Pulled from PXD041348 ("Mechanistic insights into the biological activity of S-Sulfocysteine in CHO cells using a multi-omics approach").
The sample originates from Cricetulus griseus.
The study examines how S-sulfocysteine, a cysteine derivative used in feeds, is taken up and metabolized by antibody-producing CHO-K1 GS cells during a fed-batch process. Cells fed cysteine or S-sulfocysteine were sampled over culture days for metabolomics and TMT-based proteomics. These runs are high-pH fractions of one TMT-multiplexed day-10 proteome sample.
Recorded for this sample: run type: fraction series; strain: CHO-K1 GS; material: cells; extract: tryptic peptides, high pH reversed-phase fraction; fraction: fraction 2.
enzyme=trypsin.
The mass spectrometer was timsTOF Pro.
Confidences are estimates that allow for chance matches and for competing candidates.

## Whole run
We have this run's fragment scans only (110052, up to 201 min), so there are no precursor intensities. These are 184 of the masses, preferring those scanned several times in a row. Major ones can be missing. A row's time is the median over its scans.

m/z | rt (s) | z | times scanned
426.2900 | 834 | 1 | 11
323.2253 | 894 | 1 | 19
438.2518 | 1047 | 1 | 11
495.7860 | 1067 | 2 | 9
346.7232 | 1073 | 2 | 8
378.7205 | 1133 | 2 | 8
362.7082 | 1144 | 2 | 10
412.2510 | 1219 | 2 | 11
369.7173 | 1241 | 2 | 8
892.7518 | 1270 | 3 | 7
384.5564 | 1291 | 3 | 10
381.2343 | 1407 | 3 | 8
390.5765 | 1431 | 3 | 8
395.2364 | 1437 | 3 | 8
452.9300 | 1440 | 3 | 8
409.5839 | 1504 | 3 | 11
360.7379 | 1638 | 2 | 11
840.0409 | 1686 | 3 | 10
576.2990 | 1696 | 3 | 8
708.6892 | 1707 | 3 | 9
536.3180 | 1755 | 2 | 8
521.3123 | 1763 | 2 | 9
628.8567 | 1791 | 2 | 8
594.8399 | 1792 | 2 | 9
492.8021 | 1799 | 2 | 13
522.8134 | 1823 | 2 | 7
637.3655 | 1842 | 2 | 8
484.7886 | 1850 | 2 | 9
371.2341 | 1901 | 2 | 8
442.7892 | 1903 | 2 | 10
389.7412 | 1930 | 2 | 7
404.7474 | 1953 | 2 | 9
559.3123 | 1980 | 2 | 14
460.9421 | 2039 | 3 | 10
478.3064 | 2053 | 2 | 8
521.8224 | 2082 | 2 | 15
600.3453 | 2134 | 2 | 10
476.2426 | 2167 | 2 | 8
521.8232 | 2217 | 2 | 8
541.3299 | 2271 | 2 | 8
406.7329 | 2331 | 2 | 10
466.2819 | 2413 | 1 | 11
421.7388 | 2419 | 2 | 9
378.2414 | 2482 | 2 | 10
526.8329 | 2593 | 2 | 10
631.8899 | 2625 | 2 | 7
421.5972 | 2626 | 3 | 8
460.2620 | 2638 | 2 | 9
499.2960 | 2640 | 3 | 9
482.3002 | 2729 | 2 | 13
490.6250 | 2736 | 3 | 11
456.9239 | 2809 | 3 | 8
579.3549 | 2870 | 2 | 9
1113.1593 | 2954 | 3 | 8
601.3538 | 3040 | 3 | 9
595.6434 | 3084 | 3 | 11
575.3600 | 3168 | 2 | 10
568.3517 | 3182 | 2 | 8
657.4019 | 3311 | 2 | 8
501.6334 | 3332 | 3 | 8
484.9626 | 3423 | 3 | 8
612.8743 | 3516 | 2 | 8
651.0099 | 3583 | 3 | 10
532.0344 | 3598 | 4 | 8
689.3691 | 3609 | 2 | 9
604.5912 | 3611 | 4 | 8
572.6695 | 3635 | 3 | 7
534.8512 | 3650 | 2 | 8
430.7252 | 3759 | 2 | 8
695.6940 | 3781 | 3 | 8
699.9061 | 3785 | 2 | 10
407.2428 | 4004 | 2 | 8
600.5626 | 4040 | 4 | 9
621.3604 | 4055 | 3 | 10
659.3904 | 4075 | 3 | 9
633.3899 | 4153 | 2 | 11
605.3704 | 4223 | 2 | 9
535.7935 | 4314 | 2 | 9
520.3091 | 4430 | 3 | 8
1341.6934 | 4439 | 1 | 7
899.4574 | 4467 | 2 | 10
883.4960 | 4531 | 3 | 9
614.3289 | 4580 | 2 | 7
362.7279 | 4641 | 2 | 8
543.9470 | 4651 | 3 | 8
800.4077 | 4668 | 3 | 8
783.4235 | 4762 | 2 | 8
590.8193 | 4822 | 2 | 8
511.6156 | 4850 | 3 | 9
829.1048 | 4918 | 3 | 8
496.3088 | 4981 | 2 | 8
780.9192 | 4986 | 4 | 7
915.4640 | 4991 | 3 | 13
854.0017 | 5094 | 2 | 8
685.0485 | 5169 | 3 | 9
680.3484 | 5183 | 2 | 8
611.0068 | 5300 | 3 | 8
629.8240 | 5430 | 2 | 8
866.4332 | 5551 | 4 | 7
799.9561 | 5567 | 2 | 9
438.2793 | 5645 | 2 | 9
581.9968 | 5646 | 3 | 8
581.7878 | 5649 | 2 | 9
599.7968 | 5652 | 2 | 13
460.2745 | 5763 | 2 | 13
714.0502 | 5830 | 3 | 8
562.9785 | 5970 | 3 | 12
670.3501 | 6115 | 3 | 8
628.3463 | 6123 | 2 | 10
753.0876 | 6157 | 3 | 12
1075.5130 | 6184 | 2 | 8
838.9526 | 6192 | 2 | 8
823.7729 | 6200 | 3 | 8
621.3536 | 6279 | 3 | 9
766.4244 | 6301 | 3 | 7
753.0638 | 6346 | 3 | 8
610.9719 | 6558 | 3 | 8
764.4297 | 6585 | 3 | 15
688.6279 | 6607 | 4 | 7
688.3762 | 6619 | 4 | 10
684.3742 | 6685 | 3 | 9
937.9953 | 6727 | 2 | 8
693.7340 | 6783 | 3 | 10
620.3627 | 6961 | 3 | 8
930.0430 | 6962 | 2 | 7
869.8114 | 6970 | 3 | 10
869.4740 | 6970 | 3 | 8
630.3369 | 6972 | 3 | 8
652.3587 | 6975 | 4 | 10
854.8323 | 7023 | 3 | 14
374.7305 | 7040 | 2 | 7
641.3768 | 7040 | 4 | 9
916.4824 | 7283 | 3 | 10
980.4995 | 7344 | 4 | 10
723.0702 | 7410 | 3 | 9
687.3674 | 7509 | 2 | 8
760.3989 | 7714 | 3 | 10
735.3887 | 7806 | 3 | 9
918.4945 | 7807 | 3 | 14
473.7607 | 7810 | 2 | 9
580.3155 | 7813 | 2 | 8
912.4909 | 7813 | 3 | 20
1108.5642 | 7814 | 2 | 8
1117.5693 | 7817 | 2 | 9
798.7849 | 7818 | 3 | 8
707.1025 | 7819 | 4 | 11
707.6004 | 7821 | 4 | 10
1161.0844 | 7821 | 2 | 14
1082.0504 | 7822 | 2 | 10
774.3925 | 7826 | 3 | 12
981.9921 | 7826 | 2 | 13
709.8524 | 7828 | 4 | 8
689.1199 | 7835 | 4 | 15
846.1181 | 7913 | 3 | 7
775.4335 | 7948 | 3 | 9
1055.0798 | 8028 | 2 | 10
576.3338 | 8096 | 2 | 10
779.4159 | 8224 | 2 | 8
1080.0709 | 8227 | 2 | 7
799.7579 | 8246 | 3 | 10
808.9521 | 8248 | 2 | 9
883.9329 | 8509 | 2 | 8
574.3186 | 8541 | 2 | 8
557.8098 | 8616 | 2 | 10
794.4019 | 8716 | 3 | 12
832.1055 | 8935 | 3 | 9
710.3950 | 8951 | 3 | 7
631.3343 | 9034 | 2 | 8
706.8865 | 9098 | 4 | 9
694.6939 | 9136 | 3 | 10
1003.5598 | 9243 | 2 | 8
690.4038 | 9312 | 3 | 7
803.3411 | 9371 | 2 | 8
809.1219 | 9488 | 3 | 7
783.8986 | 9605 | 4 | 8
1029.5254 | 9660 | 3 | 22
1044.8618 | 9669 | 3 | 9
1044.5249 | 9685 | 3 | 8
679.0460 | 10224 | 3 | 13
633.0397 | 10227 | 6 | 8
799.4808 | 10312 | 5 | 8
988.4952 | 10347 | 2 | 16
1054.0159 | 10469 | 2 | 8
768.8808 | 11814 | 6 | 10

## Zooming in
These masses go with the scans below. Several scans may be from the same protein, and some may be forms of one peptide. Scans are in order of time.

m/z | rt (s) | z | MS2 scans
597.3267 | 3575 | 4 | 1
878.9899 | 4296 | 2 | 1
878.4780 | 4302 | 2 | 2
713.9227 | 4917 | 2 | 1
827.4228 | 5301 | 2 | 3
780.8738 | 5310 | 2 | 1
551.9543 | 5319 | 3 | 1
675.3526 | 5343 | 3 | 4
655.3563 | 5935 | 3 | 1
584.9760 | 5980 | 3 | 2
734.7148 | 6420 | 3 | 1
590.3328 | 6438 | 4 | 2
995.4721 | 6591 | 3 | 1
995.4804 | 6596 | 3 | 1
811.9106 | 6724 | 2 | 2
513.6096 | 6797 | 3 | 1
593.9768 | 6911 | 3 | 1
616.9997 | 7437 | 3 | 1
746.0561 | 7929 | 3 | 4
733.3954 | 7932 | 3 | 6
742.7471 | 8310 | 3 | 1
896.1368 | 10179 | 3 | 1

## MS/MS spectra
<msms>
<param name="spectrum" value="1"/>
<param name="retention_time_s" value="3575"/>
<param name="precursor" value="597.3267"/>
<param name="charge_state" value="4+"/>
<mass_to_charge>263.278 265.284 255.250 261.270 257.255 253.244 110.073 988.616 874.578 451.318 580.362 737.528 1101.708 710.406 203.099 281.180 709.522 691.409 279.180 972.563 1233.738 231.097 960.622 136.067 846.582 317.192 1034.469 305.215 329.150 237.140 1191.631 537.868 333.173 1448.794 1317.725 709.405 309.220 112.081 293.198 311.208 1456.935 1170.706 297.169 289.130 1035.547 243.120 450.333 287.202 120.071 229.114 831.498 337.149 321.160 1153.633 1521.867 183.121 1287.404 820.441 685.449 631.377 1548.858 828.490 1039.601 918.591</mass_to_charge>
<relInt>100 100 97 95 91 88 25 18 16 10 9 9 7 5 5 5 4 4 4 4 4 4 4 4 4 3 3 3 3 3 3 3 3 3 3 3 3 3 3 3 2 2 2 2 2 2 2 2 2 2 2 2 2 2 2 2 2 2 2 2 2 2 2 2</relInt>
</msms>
Match: (+304.21)-K(+304.21)HNLC(+57.02)GETEEEK(+304.21) (0.90)
From: Glutathione S-transferase Mu 4 (H671_1g2857, A0A061IJC4)
Marked peaks: 110.073 [immonium H], 988.616 [b3], 874.578 [b2], 451.318 [y1], 580.362 [y2], 737.528 [b1], 1101.708 [b4], 709.522 [a1], 960.622 [a3], 846.582 [a2], 305.215 [tag ion], 709.405 [y3], 820.441 [y4-H2O], 631.377 [b5^2+], 1548.858 [b8]

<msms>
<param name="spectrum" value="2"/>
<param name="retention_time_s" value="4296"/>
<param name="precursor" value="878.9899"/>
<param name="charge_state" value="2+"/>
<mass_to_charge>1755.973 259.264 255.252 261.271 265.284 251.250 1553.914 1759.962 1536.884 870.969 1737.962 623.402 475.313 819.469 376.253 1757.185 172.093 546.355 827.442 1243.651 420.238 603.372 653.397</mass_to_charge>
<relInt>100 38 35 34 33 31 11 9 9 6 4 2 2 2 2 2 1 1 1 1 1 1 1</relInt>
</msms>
Match: (+304.21)-AVAGGDEQAAMK(+304.21) with an M+1 precursor (0.65)
From: RanBP-type and C3HC4-type zinc finger-containing protein 1 (Rbck1, A0A8C2LYT3), if the peptide is right
Marked peaks: 475.313 [b2], 376.253 [b1], 546.355 [b3], 603.372 [b4], 653.397 [y3]

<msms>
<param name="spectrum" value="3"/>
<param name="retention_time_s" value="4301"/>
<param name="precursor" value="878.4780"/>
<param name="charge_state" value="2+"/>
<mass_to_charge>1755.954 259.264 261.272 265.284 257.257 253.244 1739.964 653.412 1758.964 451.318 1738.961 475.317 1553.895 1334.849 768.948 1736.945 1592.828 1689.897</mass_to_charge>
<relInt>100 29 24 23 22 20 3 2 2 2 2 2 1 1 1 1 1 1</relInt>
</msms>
Match: (+304.21)-AVAGGDEQAAMK(+304.21) (0.60)
From: RanBP-type and C3HC4-type zinc finger-containing protein 1 (Rbck1, A0A8C2LYT3), if the peptide is right
Marked peaks: 1755.954 [prec], 451.318 [y1], 475.317 [b2]

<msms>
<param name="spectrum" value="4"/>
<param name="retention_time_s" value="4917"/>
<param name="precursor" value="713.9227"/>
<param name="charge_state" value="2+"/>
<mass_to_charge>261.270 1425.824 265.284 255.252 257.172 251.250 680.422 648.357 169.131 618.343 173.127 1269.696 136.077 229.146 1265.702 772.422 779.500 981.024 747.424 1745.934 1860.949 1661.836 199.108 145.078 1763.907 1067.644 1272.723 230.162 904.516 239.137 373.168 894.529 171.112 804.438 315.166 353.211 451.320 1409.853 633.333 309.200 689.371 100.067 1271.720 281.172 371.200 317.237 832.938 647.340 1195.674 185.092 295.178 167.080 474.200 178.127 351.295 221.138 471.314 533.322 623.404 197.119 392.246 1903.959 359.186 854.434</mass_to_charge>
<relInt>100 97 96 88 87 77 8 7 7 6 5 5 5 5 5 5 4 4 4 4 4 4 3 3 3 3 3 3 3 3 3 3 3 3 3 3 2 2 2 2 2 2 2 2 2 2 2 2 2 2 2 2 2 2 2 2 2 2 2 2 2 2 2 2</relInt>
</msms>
Match: (+304.21)-LDDVGTAK(+304.21) (0.60)
From: BAG family molecular chaperone regulator 2 (Bag2, A0A8C2QND5), if the peptide is right
Marked peaks: 680.422 [y4], 648.357 [b3], 779.500 [y5], 747.424 [b4], 894.529 [y6], 804.438 [b5], 451.320 [y1], 533.322 [b2], 623.404 [y3]

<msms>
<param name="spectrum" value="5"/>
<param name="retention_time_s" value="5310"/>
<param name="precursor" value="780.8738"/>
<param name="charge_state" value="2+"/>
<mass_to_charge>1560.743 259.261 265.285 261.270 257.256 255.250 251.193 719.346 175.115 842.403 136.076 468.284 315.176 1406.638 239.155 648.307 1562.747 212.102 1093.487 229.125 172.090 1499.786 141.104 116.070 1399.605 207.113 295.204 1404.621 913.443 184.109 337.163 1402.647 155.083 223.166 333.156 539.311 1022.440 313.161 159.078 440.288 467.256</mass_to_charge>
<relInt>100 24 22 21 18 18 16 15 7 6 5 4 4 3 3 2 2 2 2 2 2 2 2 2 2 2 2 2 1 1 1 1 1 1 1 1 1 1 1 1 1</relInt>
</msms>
Match: (+304.21)-YAMGDAPNFDR (0.90)
From: a variant or close relative of Glutathione S-transferase Mu 4 (H671_1g2857, A0A061IJC4)
Marked peaks: 1560.743 [prec], 719.346 [y6], 842.403 [b5], 136.076 [immonium Y], 468.284 [b1], 648.307 [y5], 1093.487 [y10], 913.443 [b6], 539.311 [b2], 1022.440 [y9], 440.288 [a1]

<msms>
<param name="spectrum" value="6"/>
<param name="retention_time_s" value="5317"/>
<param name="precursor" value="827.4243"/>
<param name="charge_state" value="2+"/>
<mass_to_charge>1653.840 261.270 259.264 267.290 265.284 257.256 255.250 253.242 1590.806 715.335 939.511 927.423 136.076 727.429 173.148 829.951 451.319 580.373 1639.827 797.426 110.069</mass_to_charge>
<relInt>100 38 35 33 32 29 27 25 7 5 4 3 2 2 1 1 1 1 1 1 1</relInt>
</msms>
Match: (+304.21)-C(+57.02)YSPDFEK(+304.21) (0.75)
From: Glutathione S-transferase Mu 4 (H671_1g2857, A0A061IJC4), if the peptide is right
Marked peaks: 1653.840 [prec], 715.335 [b3], 939.511 [y5], 927.423 [b5], 136.076 [immonium Y], 727.429 [y3], 451.319 [y1], 580.373 [y2]

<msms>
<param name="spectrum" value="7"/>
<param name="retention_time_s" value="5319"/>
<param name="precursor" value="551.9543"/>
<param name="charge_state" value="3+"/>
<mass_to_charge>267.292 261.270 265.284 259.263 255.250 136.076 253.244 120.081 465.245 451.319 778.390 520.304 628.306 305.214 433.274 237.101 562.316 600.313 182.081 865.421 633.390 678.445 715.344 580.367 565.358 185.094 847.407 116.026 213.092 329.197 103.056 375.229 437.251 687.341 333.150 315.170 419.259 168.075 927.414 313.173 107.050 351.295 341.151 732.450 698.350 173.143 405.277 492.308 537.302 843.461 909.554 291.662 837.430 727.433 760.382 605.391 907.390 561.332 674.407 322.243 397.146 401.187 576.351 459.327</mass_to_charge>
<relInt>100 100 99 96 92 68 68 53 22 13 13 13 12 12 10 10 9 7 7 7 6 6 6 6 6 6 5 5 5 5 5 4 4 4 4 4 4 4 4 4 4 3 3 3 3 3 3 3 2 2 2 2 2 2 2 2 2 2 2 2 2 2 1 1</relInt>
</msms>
Match: (+304.21)-C(+57.02)YSPDFEK(+304.21) (0.70)
From: Glutathione S-transferase Mu 4 (H671_1g2857, A0A061IJC4), if the peptide is right
Marked peaks: 136.076 [immonium Y], 120.081 [immonium F], 465.245 [b1], 451.319 [y1], 628.306 [b2], 305.214 [tag ion], 600.313 [a2], 715.344 [b3], 580.367 [y2], 437.251 [a1], 687.341 [a3], 927.414 [b5], 727.433 [y3]

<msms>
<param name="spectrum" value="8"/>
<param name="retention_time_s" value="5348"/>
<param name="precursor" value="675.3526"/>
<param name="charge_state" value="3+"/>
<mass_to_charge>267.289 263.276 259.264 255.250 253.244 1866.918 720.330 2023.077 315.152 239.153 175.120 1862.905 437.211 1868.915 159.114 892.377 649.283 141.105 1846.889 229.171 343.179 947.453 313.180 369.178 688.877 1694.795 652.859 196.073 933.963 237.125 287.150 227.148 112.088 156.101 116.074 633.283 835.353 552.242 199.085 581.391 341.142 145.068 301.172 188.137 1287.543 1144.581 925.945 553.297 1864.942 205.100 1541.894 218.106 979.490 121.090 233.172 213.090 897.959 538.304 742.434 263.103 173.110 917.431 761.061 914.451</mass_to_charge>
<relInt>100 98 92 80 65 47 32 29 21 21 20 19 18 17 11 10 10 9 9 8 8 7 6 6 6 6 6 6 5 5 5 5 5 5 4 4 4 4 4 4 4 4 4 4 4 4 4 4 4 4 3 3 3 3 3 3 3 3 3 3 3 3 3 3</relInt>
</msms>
Match: (+304.21)-K(+304.21)YTMGDAPDFDR (0.90)
From: Glutathione S-transferase Mu 4 (H671_1g2857, A0A061IJC4)
Marked peaks: 720.330 [y6], 175.120 [y1], 437.211 [y3], 892.377 [y8], 649.283 [y5], 652.859 [b6^2+], 112.088 [immonium R-NH3], 835.353 [y7], 552.242 [y4], 1287.543 [y11]

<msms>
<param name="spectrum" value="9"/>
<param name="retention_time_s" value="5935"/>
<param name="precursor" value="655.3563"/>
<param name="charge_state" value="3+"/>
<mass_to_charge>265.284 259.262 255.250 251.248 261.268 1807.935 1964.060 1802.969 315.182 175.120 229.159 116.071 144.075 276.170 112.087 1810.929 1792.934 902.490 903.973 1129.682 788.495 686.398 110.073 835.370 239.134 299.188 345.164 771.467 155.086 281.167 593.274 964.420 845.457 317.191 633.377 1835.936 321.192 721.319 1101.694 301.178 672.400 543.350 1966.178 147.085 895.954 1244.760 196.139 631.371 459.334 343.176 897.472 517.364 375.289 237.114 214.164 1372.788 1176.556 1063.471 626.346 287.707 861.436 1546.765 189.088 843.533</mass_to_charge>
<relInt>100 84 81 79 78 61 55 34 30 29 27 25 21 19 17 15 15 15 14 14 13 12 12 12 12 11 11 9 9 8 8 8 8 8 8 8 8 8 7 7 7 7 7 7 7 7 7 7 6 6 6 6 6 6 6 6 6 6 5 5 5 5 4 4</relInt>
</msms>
Match: (+304.21)-IRVDIVENQAMDTR (0.90)
From: Glutathione S-transferase Mu 4 (H671_1g2857, A0A061IJC4)
Marked peaks: 1964.060 [prec], 175.120 [y1], 276.170 [y2], 112.087 [immonium R-NH3], 1129.682 [b7], 788.495 [b4], 686.398 [b9^2+], 835.370 [y7], 771.467 [b4-NH3], 593.274 [y5], 964.420 [y8], 721.319 [y6], 1101.694 [a7], 1176.556 [y10], 1063.471 [y9], 287.707 [b2^2+], 1546.765 [y13]

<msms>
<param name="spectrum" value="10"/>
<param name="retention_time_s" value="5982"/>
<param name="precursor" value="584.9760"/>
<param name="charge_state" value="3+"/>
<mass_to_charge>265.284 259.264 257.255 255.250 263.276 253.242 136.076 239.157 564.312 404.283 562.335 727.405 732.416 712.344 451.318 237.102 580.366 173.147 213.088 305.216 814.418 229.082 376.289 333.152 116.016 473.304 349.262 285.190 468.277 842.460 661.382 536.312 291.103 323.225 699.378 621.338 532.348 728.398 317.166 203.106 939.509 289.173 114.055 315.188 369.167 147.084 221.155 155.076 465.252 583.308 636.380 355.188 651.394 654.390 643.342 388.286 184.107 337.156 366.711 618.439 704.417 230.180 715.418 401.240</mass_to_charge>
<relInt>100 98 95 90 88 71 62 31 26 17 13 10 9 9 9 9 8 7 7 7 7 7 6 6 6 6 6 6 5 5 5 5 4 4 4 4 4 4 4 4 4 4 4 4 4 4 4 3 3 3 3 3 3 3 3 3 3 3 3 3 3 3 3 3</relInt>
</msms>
Match: (+304.21)-VC(+57.02)YSPDFEK(+304.21) (0.99)
From: Glutathione S-transferase Mu 4 (H671_1g2857, A0A061IJC4)
Marked peaks: 136.076 [immonium Y], 564.312 [b2], 404.283 [b1], 451.318 [y1], 580.366 [y2], 305.216 [tag ion], 814.418 [b4], 376.289 [a1], 842.460 [y4], 536.312 [a2], 699.378 [a3], 939.509 [y5]

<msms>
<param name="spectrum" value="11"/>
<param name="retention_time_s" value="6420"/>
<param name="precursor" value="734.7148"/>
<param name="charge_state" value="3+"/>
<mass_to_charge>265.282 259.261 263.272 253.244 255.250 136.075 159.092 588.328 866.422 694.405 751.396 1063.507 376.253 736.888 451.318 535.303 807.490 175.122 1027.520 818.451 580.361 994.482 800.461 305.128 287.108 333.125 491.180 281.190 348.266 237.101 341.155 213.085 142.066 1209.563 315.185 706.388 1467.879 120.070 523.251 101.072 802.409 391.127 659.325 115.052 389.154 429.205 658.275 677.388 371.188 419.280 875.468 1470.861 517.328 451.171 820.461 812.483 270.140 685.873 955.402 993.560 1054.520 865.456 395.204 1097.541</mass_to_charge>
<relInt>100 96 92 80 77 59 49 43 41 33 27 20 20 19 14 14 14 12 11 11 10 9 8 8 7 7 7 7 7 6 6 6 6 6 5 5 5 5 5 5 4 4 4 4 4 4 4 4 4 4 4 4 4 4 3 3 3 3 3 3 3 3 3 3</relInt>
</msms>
Match: (+304.21)-APDYDQSQWLNEK(+304.21) (0.99)
From: a variant or close relative of Glutathione S-transferase Mu 4 (H671_1g2857, A0A061IJC4)
Marked peaks: 136.075 [immonium Y], 159.092 [immonium W], 588.328 [b3], 866.422 [b5], 694.405 [y3], 751.396 [b4], 1063.507 [b7-H2O], 376.253 [b1], 451.318 [y1], 807.490 [y4], 580.361 [y2], 994.482 [b6], 491.180 [internal PDYD], 1209.563 [b8], 101.072 [immonium Q], 677.388 [y3-NH3], 993.560 [y5]

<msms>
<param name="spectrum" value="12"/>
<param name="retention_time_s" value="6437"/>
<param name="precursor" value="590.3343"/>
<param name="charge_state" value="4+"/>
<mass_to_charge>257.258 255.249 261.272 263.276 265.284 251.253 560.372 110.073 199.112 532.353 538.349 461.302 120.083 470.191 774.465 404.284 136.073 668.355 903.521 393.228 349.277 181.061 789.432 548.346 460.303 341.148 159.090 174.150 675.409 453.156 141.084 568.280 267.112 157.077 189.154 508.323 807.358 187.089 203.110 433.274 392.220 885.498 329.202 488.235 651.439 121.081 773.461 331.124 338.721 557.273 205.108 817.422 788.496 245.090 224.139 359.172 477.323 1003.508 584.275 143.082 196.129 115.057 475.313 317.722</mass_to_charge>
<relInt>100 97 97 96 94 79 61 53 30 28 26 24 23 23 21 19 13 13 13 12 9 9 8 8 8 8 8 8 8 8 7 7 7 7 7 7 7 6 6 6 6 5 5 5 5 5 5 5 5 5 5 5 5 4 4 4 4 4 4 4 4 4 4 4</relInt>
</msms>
Match: (+304.21)-VGVVDEVVPEDQIHSK(+304.21) (0.99)
From: Enoyl-CoA delta isomerase 1, mitochondrial (LOC100773350, A0A9J7GAQ3)
Marked peaks: 560.372 [b3], 110.073 [immonium H], 538.349 [y2], 461.302 [b2], 470.191 [internal PEDQ], 774.465 [b5], 404.284 [b1], 903.521 [b6], 675.409 [y3], 885.498 [b6-H2O], 329.202 [y3-H2O^2+], 788.496 [y4]

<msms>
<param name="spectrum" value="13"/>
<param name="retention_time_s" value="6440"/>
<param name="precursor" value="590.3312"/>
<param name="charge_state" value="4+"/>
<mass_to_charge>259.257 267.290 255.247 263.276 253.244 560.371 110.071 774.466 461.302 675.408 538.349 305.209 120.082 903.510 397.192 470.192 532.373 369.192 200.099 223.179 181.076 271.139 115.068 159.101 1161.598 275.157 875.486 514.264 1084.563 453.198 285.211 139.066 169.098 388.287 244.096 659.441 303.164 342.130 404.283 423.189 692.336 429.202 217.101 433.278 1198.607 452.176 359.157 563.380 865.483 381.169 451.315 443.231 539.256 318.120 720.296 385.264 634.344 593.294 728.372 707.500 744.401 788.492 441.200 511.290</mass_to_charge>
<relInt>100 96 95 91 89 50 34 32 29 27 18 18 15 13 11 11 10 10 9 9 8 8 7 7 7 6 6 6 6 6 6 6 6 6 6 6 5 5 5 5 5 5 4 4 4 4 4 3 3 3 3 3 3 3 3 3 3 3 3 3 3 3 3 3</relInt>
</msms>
Same precursor as scan 12 and at about the same time. Recurring here: that scan's b1, b2, b3, b5, b6, y2, y3 and y4.
Match: (+304.21)-VGVVDEVVPEDQIHSK(+304.21) (0.99)
From: Enoyl-CoA delta isomerase 1, mitochondrial (LOC100773350, A0A9J7GAQ3)
Marked peaks: 560.371 [b3], 110.071 [immonium H], 774.466 [b5], 461.302 [b2], 675.408 [y3], 538.349 [y2], 903.510 [b6], 532.373 [a3], 659.441 [b4], 342.130 [internal PED], 404.283 [b1], 451.315 [y1], 788.492 [y4], 441.200 [internal VPED]

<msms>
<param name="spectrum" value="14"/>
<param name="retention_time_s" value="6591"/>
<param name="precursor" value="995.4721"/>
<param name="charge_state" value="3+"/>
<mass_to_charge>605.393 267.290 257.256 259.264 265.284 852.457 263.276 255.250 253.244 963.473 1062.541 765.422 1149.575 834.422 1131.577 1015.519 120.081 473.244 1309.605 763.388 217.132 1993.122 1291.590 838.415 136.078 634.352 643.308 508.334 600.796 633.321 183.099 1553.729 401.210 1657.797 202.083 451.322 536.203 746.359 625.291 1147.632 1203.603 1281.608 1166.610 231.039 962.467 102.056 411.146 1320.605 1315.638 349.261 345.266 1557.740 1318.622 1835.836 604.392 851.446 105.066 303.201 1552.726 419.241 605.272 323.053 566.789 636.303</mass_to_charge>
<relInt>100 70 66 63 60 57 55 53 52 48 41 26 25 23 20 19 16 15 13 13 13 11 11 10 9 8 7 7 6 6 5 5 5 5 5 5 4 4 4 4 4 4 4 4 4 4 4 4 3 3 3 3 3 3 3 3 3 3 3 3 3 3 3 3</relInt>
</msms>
Match: (+304.21)-NSQEAEVSC(+57.02)PFIDSTYSC(+57.02)PGK(+304.21) (0.90)
From: RanBP-type and C3HC4-type zinc finger-containing protein 1 (Rbck1, A0A8C2LYT3)
Marked peaks: 605.393 [y3], 852.457 [y5], 963.473 [b6], 1062.541 [b7], 765.422 [y4], 1149.575 [b8], 834.422 [b5], 1131.577 [b8-H2O], 1015.519 [y6], 120.081 [immonium F], 1309.605 [b9], 763.388 [b4], 1291.590 [b9-H2O], 838.415 [y12^2+], 136.078 [immonium Y], 634.352 [b3], 508.334 [y2], 1553.729 [b11], 1657.797 [y12-H2O], 451.322 [y1], 746.359 [b4-NH3], 1203.603 [y8], 1281.608 [a9], 102.056 [immonium E], 1318.622 [y9], 1835.836 [y13], 303.201 [y3^2+]

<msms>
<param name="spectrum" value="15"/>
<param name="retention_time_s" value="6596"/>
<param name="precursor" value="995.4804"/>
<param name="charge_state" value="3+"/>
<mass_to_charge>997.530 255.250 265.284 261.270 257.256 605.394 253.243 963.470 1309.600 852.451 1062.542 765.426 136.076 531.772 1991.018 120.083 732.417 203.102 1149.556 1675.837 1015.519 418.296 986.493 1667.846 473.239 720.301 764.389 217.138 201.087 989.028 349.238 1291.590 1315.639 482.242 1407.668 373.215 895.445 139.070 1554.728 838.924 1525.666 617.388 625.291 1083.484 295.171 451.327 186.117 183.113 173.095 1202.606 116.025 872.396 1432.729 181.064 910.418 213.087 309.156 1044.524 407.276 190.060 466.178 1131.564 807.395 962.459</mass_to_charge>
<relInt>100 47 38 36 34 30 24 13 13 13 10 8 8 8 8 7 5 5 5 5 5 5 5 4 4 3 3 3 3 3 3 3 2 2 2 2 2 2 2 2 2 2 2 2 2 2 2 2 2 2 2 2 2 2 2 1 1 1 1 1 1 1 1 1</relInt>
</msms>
Same precursor as scan 14 and at about the same time. Shared peaks include that scan's b7, b8, b9, y1, y3, y4, y5 and y6.
Match: (+304.21)-NSQEAEVSC(+57.02)PFIDSTYSC(+57.02)PGK(+304.21) (0.90)
From: RanBP-type and C3HC4-type zinc finger-containing protein 1 (Rbck1, A0A8C2LYT3)
Marked peaks: 605.394 [y3], 963.470 [b6], 1309.600 [b9], 852.451 [y5], 1062.542 [b7], 765.426 [y4], 136.076 [immonium Y], 120.083 [immonium F], 1149.556 [b8], 1675.837 [y12], 1015.519 [y6], 473.239 [internal PFID], 1291.590 [b9-H2O], 451.327 [y1], 1044.524 [b7-H2O], 1131.564 [b8-H2O]

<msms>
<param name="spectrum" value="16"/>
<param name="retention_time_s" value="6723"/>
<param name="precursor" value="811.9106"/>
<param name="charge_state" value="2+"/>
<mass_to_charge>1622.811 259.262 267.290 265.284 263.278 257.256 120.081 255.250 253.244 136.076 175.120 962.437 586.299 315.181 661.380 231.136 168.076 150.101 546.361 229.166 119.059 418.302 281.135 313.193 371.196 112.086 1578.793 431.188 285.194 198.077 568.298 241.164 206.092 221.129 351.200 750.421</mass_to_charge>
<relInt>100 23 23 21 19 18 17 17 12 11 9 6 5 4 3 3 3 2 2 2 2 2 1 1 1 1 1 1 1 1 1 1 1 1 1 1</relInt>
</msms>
Match: (+304.21)-IQDFNDTFYR (0.99)
From: NEDD8-activating enzyme E1 catalytic subunit (Uba3, A0A8C2MVW7)
Marked peaks: 1622.811 [prec], 120.081 [immonium F], 136.076 [immonium Y], 175.120 [y1], 962.437 [y7], 586.299 [y4], 661.380 [b3], 546.361 [b2], 418.302 [b1], 112.086 [immonium R-NH3], 568.298 [y4-H2O]

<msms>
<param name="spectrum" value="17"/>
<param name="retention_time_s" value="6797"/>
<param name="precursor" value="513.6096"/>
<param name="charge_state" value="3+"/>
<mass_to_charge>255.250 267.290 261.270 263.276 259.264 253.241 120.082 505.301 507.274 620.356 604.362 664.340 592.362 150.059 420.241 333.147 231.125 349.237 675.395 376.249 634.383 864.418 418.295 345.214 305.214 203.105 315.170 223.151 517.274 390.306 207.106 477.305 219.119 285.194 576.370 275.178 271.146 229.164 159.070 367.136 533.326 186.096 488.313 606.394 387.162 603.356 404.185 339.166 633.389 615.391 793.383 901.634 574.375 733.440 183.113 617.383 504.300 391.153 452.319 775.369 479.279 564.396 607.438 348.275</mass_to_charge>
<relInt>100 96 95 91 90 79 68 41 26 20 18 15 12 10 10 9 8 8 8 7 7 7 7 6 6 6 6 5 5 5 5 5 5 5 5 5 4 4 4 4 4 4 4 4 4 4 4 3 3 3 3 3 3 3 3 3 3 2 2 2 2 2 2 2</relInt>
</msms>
Match: (+304.21)-AEVAAEFLNDR (0.99)
From: NEDD8-activating enzyme E1 catalytic subunit (Uba3, A0A8C2MVW7)
Marked peaks: 120.082 [immonium F], 505.301 [b2], 604.362 [b3], 664.340 [y5], 675.395 [b4], 376.249 [b1], 864.418 [y7], 305.214 [tag ion], 517.274 [y4], 477.305 [a2], 576.370 [a3], 387.162 [y3-NH3], 404.185 [y3], 793.383 [y6], 775.369 [y6-H2O]

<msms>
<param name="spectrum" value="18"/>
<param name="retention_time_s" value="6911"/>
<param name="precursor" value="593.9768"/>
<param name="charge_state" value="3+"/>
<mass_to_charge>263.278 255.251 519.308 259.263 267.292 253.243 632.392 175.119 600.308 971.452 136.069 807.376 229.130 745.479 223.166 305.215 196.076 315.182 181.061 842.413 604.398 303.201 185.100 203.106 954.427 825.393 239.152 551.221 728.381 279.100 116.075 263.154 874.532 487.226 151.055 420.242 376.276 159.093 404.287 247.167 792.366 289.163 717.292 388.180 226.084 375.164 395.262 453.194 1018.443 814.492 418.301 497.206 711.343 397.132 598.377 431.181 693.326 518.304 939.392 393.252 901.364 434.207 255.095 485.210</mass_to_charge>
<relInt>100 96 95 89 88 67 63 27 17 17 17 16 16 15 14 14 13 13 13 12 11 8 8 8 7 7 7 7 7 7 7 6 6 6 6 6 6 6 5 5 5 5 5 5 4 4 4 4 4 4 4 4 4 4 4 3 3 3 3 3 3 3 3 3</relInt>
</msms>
Match: (+304.21)-VDILENQLM(+15.99)DNR (0.99)
From: a variant or close relative of Glutathione S-transferase Mu 4 (H671_1g2857, A0A061IJC4)
Marked peaks: 519.308 [b2], 632.392 [b3], 175.119 [y1], 600.308 [y5-CH4SO], 971.452 [y8-CH4SO], 745.479 [b4], 305.215 [tag ion], 842.413 [y7-CH4SO], 604.398 [a3], 551.221 [y4], 874.532 [b5], 487.226 [y4-CH4SO], 404.287 [b1], 792.366 [y6], 289.163 [y2], 388.180 [y6-NH3^2+], 1018.443 [y8-NH3]

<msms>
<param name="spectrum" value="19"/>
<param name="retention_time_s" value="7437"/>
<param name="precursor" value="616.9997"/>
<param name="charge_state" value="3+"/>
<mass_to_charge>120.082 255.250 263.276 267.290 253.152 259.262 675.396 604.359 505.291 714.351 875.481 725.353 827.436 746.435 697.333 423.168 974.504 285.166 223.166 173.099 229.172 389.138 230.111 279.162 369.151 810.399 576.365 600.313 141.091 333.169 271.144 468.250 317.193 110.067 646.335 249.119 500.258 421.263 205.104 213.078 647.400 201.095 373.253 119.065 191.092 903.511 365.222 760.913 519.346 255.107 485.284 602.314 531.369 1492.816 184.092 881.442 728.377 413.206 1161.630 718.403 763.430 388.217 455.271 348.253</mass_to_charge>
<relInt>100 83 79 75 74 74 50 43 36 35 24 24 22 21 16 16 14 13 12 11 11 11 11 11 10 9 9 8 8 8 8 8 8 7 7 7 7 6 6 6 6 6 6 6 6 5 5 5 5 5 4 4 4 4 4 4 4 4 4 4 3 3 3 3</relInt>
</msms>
Compared with scan 17, the neutral mass is about 310.17 Da heavier. Shared peaks include that scan's b2, b3 and b4. Shifted by that mass: that scan's y3 to 714.351 (y6 here), y4 to 827.436 (y7 here), y5 to 974.504 (y8 here).
Match: (+304.21)-AEVAAEFLNDRVPN (0.99)
From: NEDD8-activating enzyme E1 catalytic subunit (Uba3, A0A8C2MVW7)
Marked peaks: 120.082 [immonium F], 675.396 [b4], 604.359 [b3], 505.291 [b2], 714.351 [y6], 875.481 [b6], 827.436 [y7], 746.435 [b5], 697.333 [y6-NH3], 974.504 [y8], 230.111 [y2], 810.399 [y7-NH3], 576.365 [a3], 600.313 [y5], 468.250 [y4-NH3], 647.400 [a4], 760.913 [b11^2+], 485.284 [y4], 728.377 [y13-H2O^2+], 348.253 [a1]

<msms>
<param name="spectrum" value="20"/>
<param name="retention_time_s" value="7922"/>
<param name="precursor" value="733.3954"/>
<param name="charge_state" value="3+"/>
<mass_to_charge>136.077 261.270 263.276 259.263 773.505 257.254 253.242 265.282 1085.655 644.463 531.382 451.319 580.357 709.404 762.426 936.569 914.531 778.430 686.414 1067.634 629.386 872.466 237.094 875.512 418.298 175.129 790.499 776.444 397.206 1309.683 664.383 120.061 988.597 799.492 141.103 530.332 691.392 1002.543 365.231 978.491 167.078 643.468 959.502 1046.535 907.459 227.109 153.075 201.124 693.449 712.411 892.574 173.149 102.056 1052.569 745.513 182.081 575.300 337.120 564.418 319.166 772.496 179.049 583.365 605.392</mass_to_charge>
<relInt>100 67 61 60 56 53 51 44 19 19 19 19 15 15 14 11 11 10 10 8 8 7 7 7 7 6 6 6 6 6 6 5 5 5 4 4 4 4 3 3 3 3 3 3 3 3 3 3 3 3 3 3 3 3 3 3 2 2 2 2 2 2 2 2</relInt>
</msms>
Match: (+304.21)-LLLEYTDSSYEEK(+304.21) (0.99)
From: Glutathione S-transferase Mu 4 (H671_1g2857, A0A061IJC4)
Marked peaks: 136.077 [immonium Y], 773.505 [b4], 644.463 [b3], 531.382 [b2], 451.319 [y1], 580.357 [y2], 709.404 [y3], 936.569 [b5], 872.466 [y4], 418.298 [b1], 691.392 [y3-H2O], 959.502 [y5], 1046.535 [y6], 102.056 [immonium E], 745.513 [a4]

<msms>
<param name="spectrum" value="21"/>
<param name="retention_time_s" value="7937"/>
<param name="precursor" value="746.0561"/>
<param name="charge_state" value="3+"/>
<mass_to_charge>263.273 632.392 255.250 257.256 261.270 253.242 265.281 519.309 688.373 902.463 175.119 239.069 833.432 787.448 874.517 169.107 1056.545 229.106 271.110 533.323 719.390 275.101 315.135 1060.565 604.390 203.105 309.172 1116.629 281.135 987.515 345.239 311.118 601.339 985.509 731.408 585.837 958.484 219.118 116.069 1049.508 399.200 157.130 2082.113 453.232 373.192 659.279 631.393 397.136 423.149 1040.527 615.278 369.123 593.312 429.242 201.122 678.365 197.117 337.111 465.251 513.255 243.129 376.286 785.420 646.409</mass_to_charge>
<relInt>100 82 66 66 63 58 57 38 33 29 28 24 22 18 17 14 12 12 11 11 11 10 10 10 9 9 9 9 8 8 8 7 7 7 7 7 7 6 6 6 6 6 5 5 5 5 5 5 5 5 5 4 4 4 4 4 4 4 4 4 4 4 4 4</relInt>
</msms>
Match: (+304.21)-VDILENQAM(+15.99)DVSNQLAR (0.99)
From: Glutathione S-transferase Mu 4 (H671_1g2857, A0A061IJC4)
Marked peaks: 632.392 [b3], 519.309 [b2], 688.373 [y6], 902.463 [y8], 175.119 [y1], 787.448 [y7], 874.517 [b5], 1056.545 [y10-CH4SO], 604.390 [a3], 1116.629 [b7], 601.339 [y5], 985.509 [y9-CH4SO], 1049.508 [y9], 376.286 [a1]

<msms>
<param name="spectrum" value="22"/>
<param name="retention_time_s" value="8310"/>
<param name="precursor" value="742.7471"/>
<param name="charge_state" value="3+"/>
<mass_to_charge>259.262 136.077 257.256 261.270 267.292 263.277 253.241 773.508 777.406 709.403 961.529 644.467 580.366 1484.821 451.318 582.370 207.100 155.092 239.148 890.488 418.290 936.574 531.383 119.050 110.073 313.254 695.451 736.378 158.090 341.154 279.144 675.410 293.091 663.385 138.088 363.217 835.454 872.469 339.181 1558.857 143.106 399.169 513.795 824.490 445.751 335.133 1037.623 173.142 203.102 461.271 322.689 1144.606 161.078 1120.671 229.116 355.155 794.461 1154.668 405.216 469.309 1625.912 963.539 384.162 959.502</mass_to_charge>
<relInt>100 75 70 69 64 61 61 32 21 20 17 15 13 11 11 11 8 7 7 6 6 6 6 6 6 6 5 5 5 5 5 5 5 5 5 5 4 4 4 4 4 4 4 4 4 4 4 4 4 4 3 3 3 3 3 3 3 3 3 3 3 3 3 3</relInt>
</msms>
Match: (+304.21)-LLLEYTETSYEEK(+304.21) (0.90)
From: a variant or close relative of Glutathione S-transferase Mu 4 (H671_1g2857, A0A061IJC4)
Marked peaks: 136.077 [immonium Y], 773.508 [b4], 709.403 [y3], 644.467 [b3], 580.366 [y2], 451.318 [y1], 936.574 [b5], 531.383 [b2], 872.469 [y4], 1037.623 [b6], 959.502 [y5]
Probable co-eluting peptide: (+304.21)-GQATDIAIQAEEIMK(+304.21)/3 at m/z 742.75, with 777.406 [b5], 824.490 [y4], 890.488 [b6], 961.529 [b7]

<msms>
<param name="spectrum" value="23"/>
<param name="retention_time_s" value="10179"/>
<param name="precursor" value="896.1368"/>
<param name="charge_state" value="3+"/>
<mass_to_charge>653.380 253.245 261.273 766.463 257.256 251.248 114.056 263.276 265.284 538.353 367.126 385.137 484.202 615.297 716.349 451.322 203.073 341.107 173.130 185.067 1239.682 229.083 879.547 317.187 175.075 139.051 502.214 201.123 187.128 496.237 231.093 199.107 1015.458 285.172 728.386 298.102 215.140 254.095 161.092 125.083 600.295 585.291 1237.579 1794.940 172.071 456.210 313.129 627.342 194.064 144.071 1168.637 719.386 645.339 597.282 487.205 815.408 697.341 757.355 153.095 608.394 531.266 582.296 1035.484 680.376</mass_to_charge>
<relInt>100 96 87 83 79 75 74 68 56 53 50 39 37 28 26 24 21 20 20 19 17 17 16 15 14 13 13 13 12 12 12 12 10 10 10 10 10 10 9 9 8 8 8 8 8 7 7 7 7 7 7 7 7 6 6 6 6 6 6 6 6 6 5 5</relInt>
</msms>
Match: (+42.01)-ADSSVLTSTEITSLADSSILDSK(+304.21) (0.99)
From: Protein ECT2-like protein (H671_1g2149, A0A061INI9)
Marked peaks: 653.380 [y3], 766.463 [y4], 114.056 [b1], 538.353 [y2], 385.137 [b4-H2O], 484.202 [b5-H2O], 615.297 [b6], 716.349 [b7], 451.322 [y1], 1239.682 [y9], 229.083 [b2], 879.547 [y5], 502.214 [b5], 1015.458 [b10-H2O], 298.102 [b3-H2O], 1168.637 [y8], 597.282 [b6-H2O]

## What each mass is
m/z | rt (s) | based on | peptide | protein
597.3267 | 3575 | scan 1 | (+304.21)-K(+304.21)HNLC(+57.02)GETEEEK(+304.21) | Glutathione S-transferase Mu 4 (A0A061IJC4)
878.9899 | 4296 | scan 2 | (+304.21)-AVAGGDEQAAMK(+304.21) with an M+1 precursor (uncertain) | Rbck1, if the peptide is right
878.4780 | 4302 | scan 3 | (+304.21)-AVAGGDEQAAMK(+304.21) (uncertain) | Rbck1, if the peptide is right
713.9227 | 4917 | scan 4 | (+304.21)-LDDVGTAK(+304.21) (uncertain) | Bag2, if the peptide is right
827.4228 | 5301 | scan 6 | (+304.21)-C(+57.02)YSPDFEK(+304.21) (uncertain) | Glutathione S-transferase Mu 4 (A0A061IJC4), if the peptide is right
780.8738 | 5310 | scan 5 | (+304.21)-YAMGDAPNFDR | a variant or close relative of Glutathione S-transferase Mu 4 (A0A061IJC4)
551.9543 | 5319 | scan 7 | (+304.21)-C(+57.02)YSPDFEK(+304.21) (uncertain) | Glutathione S-transferase Mu 4 (A0A061IJC4), if the peptide is right
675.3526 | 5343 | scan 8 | (+304.21)-K(+304.21)YTMGDAPDFDR | Glutathione S-transferase Mu 4 (A0A061IJC4)
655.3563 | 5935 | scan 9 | (+304.21)-IRVDIVENQAMDTR | Glutathione S-transferase Mu 4 (A0A061IJC4)
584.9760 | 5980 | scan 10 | (+304.21)-VC(+57.02)YSPDFEK(+304.21) | Glutathione S-transferase Mu 4 (A0A061IJC4)
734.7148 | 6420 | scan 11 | (+304.21)-APDYDQSQWLNEK(+304.21) | a variant or close relative of Glutathione S-transferase Mu 4 (A0A061IJC4)
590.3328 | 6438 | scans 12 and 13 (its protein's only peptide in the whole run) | (+304.21)-VGVVDEVVPEDQIHSK(+304.21) | Enoyl-CoA delta isomerase 1, mitochondrial (A0A9J7GAQ3) (rests on one peptide)
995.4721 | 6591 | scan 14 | (+304.21)-NSQEAEVSC(+57.02)PFIDSTYSC(+57.02)PGK(+304.21) | Rbck1
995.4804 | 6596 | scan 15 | (+304.21)-NSQEAEVSC(+57.02)PFIDSTYSC(+57.02)PGK(+304.21) | Rbck1
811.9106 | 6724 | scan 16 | (+304.21)-IQDFNDTFYR | Uba3
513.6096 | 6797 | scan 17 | (+304.21)-AEVAAEFLNDR | Uba3
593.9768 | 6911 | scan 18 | (+304.21)-VDILENQLM(+15.99)DNR | a variant or close relative of Glutathione S-transferase Mu 4 (A0A061IJC4)
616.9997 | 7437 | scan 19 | (+304.21)-AEVAAEFLNDRVPN | Uba3
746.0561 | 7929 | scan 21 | (+304.21)-VDILENQAM(+15.99)DVSNQLAR | Glutathione S-transferase Mu 4 (A0A061IJC4)
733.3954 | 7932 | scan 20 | (+304.21)-LLLEYTDSSYEEK(+304.21) | Glutathione S-transferase Mu 4 (A0A061IJC4)
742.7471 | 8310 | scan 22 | (+304.21)-LLLEYTETSYEEK(+304.21) | a variant or close relative of Glutathione S-transferase Mu 4 (A0A061IJC4)
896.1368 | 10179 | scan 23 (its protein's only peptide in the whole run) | (+42.01)-ADSSVLTSTEITSLADSSILDSK(+304.21) | Protein ECT2-like protein (A0A061INI9) (rests on one peptide)

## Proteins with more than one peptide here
- Scans 1, 5, 8, 9, 10, 11, 18, 20, 21 and 22: 10 peptides of Glutathione S-transferase Mu 4 (H671_1g2857, A0A061IJC4) or of its close relatives. Scans 6 and 7 may belong here too.
- Scans 16, 17 and 19: 3 peptides of NEDD8-activating enzyme E1 catalytic subunit (Uba3, A0A8C2MVW7). These scans cover residues 125-138 and 148-157 of its 462 residues.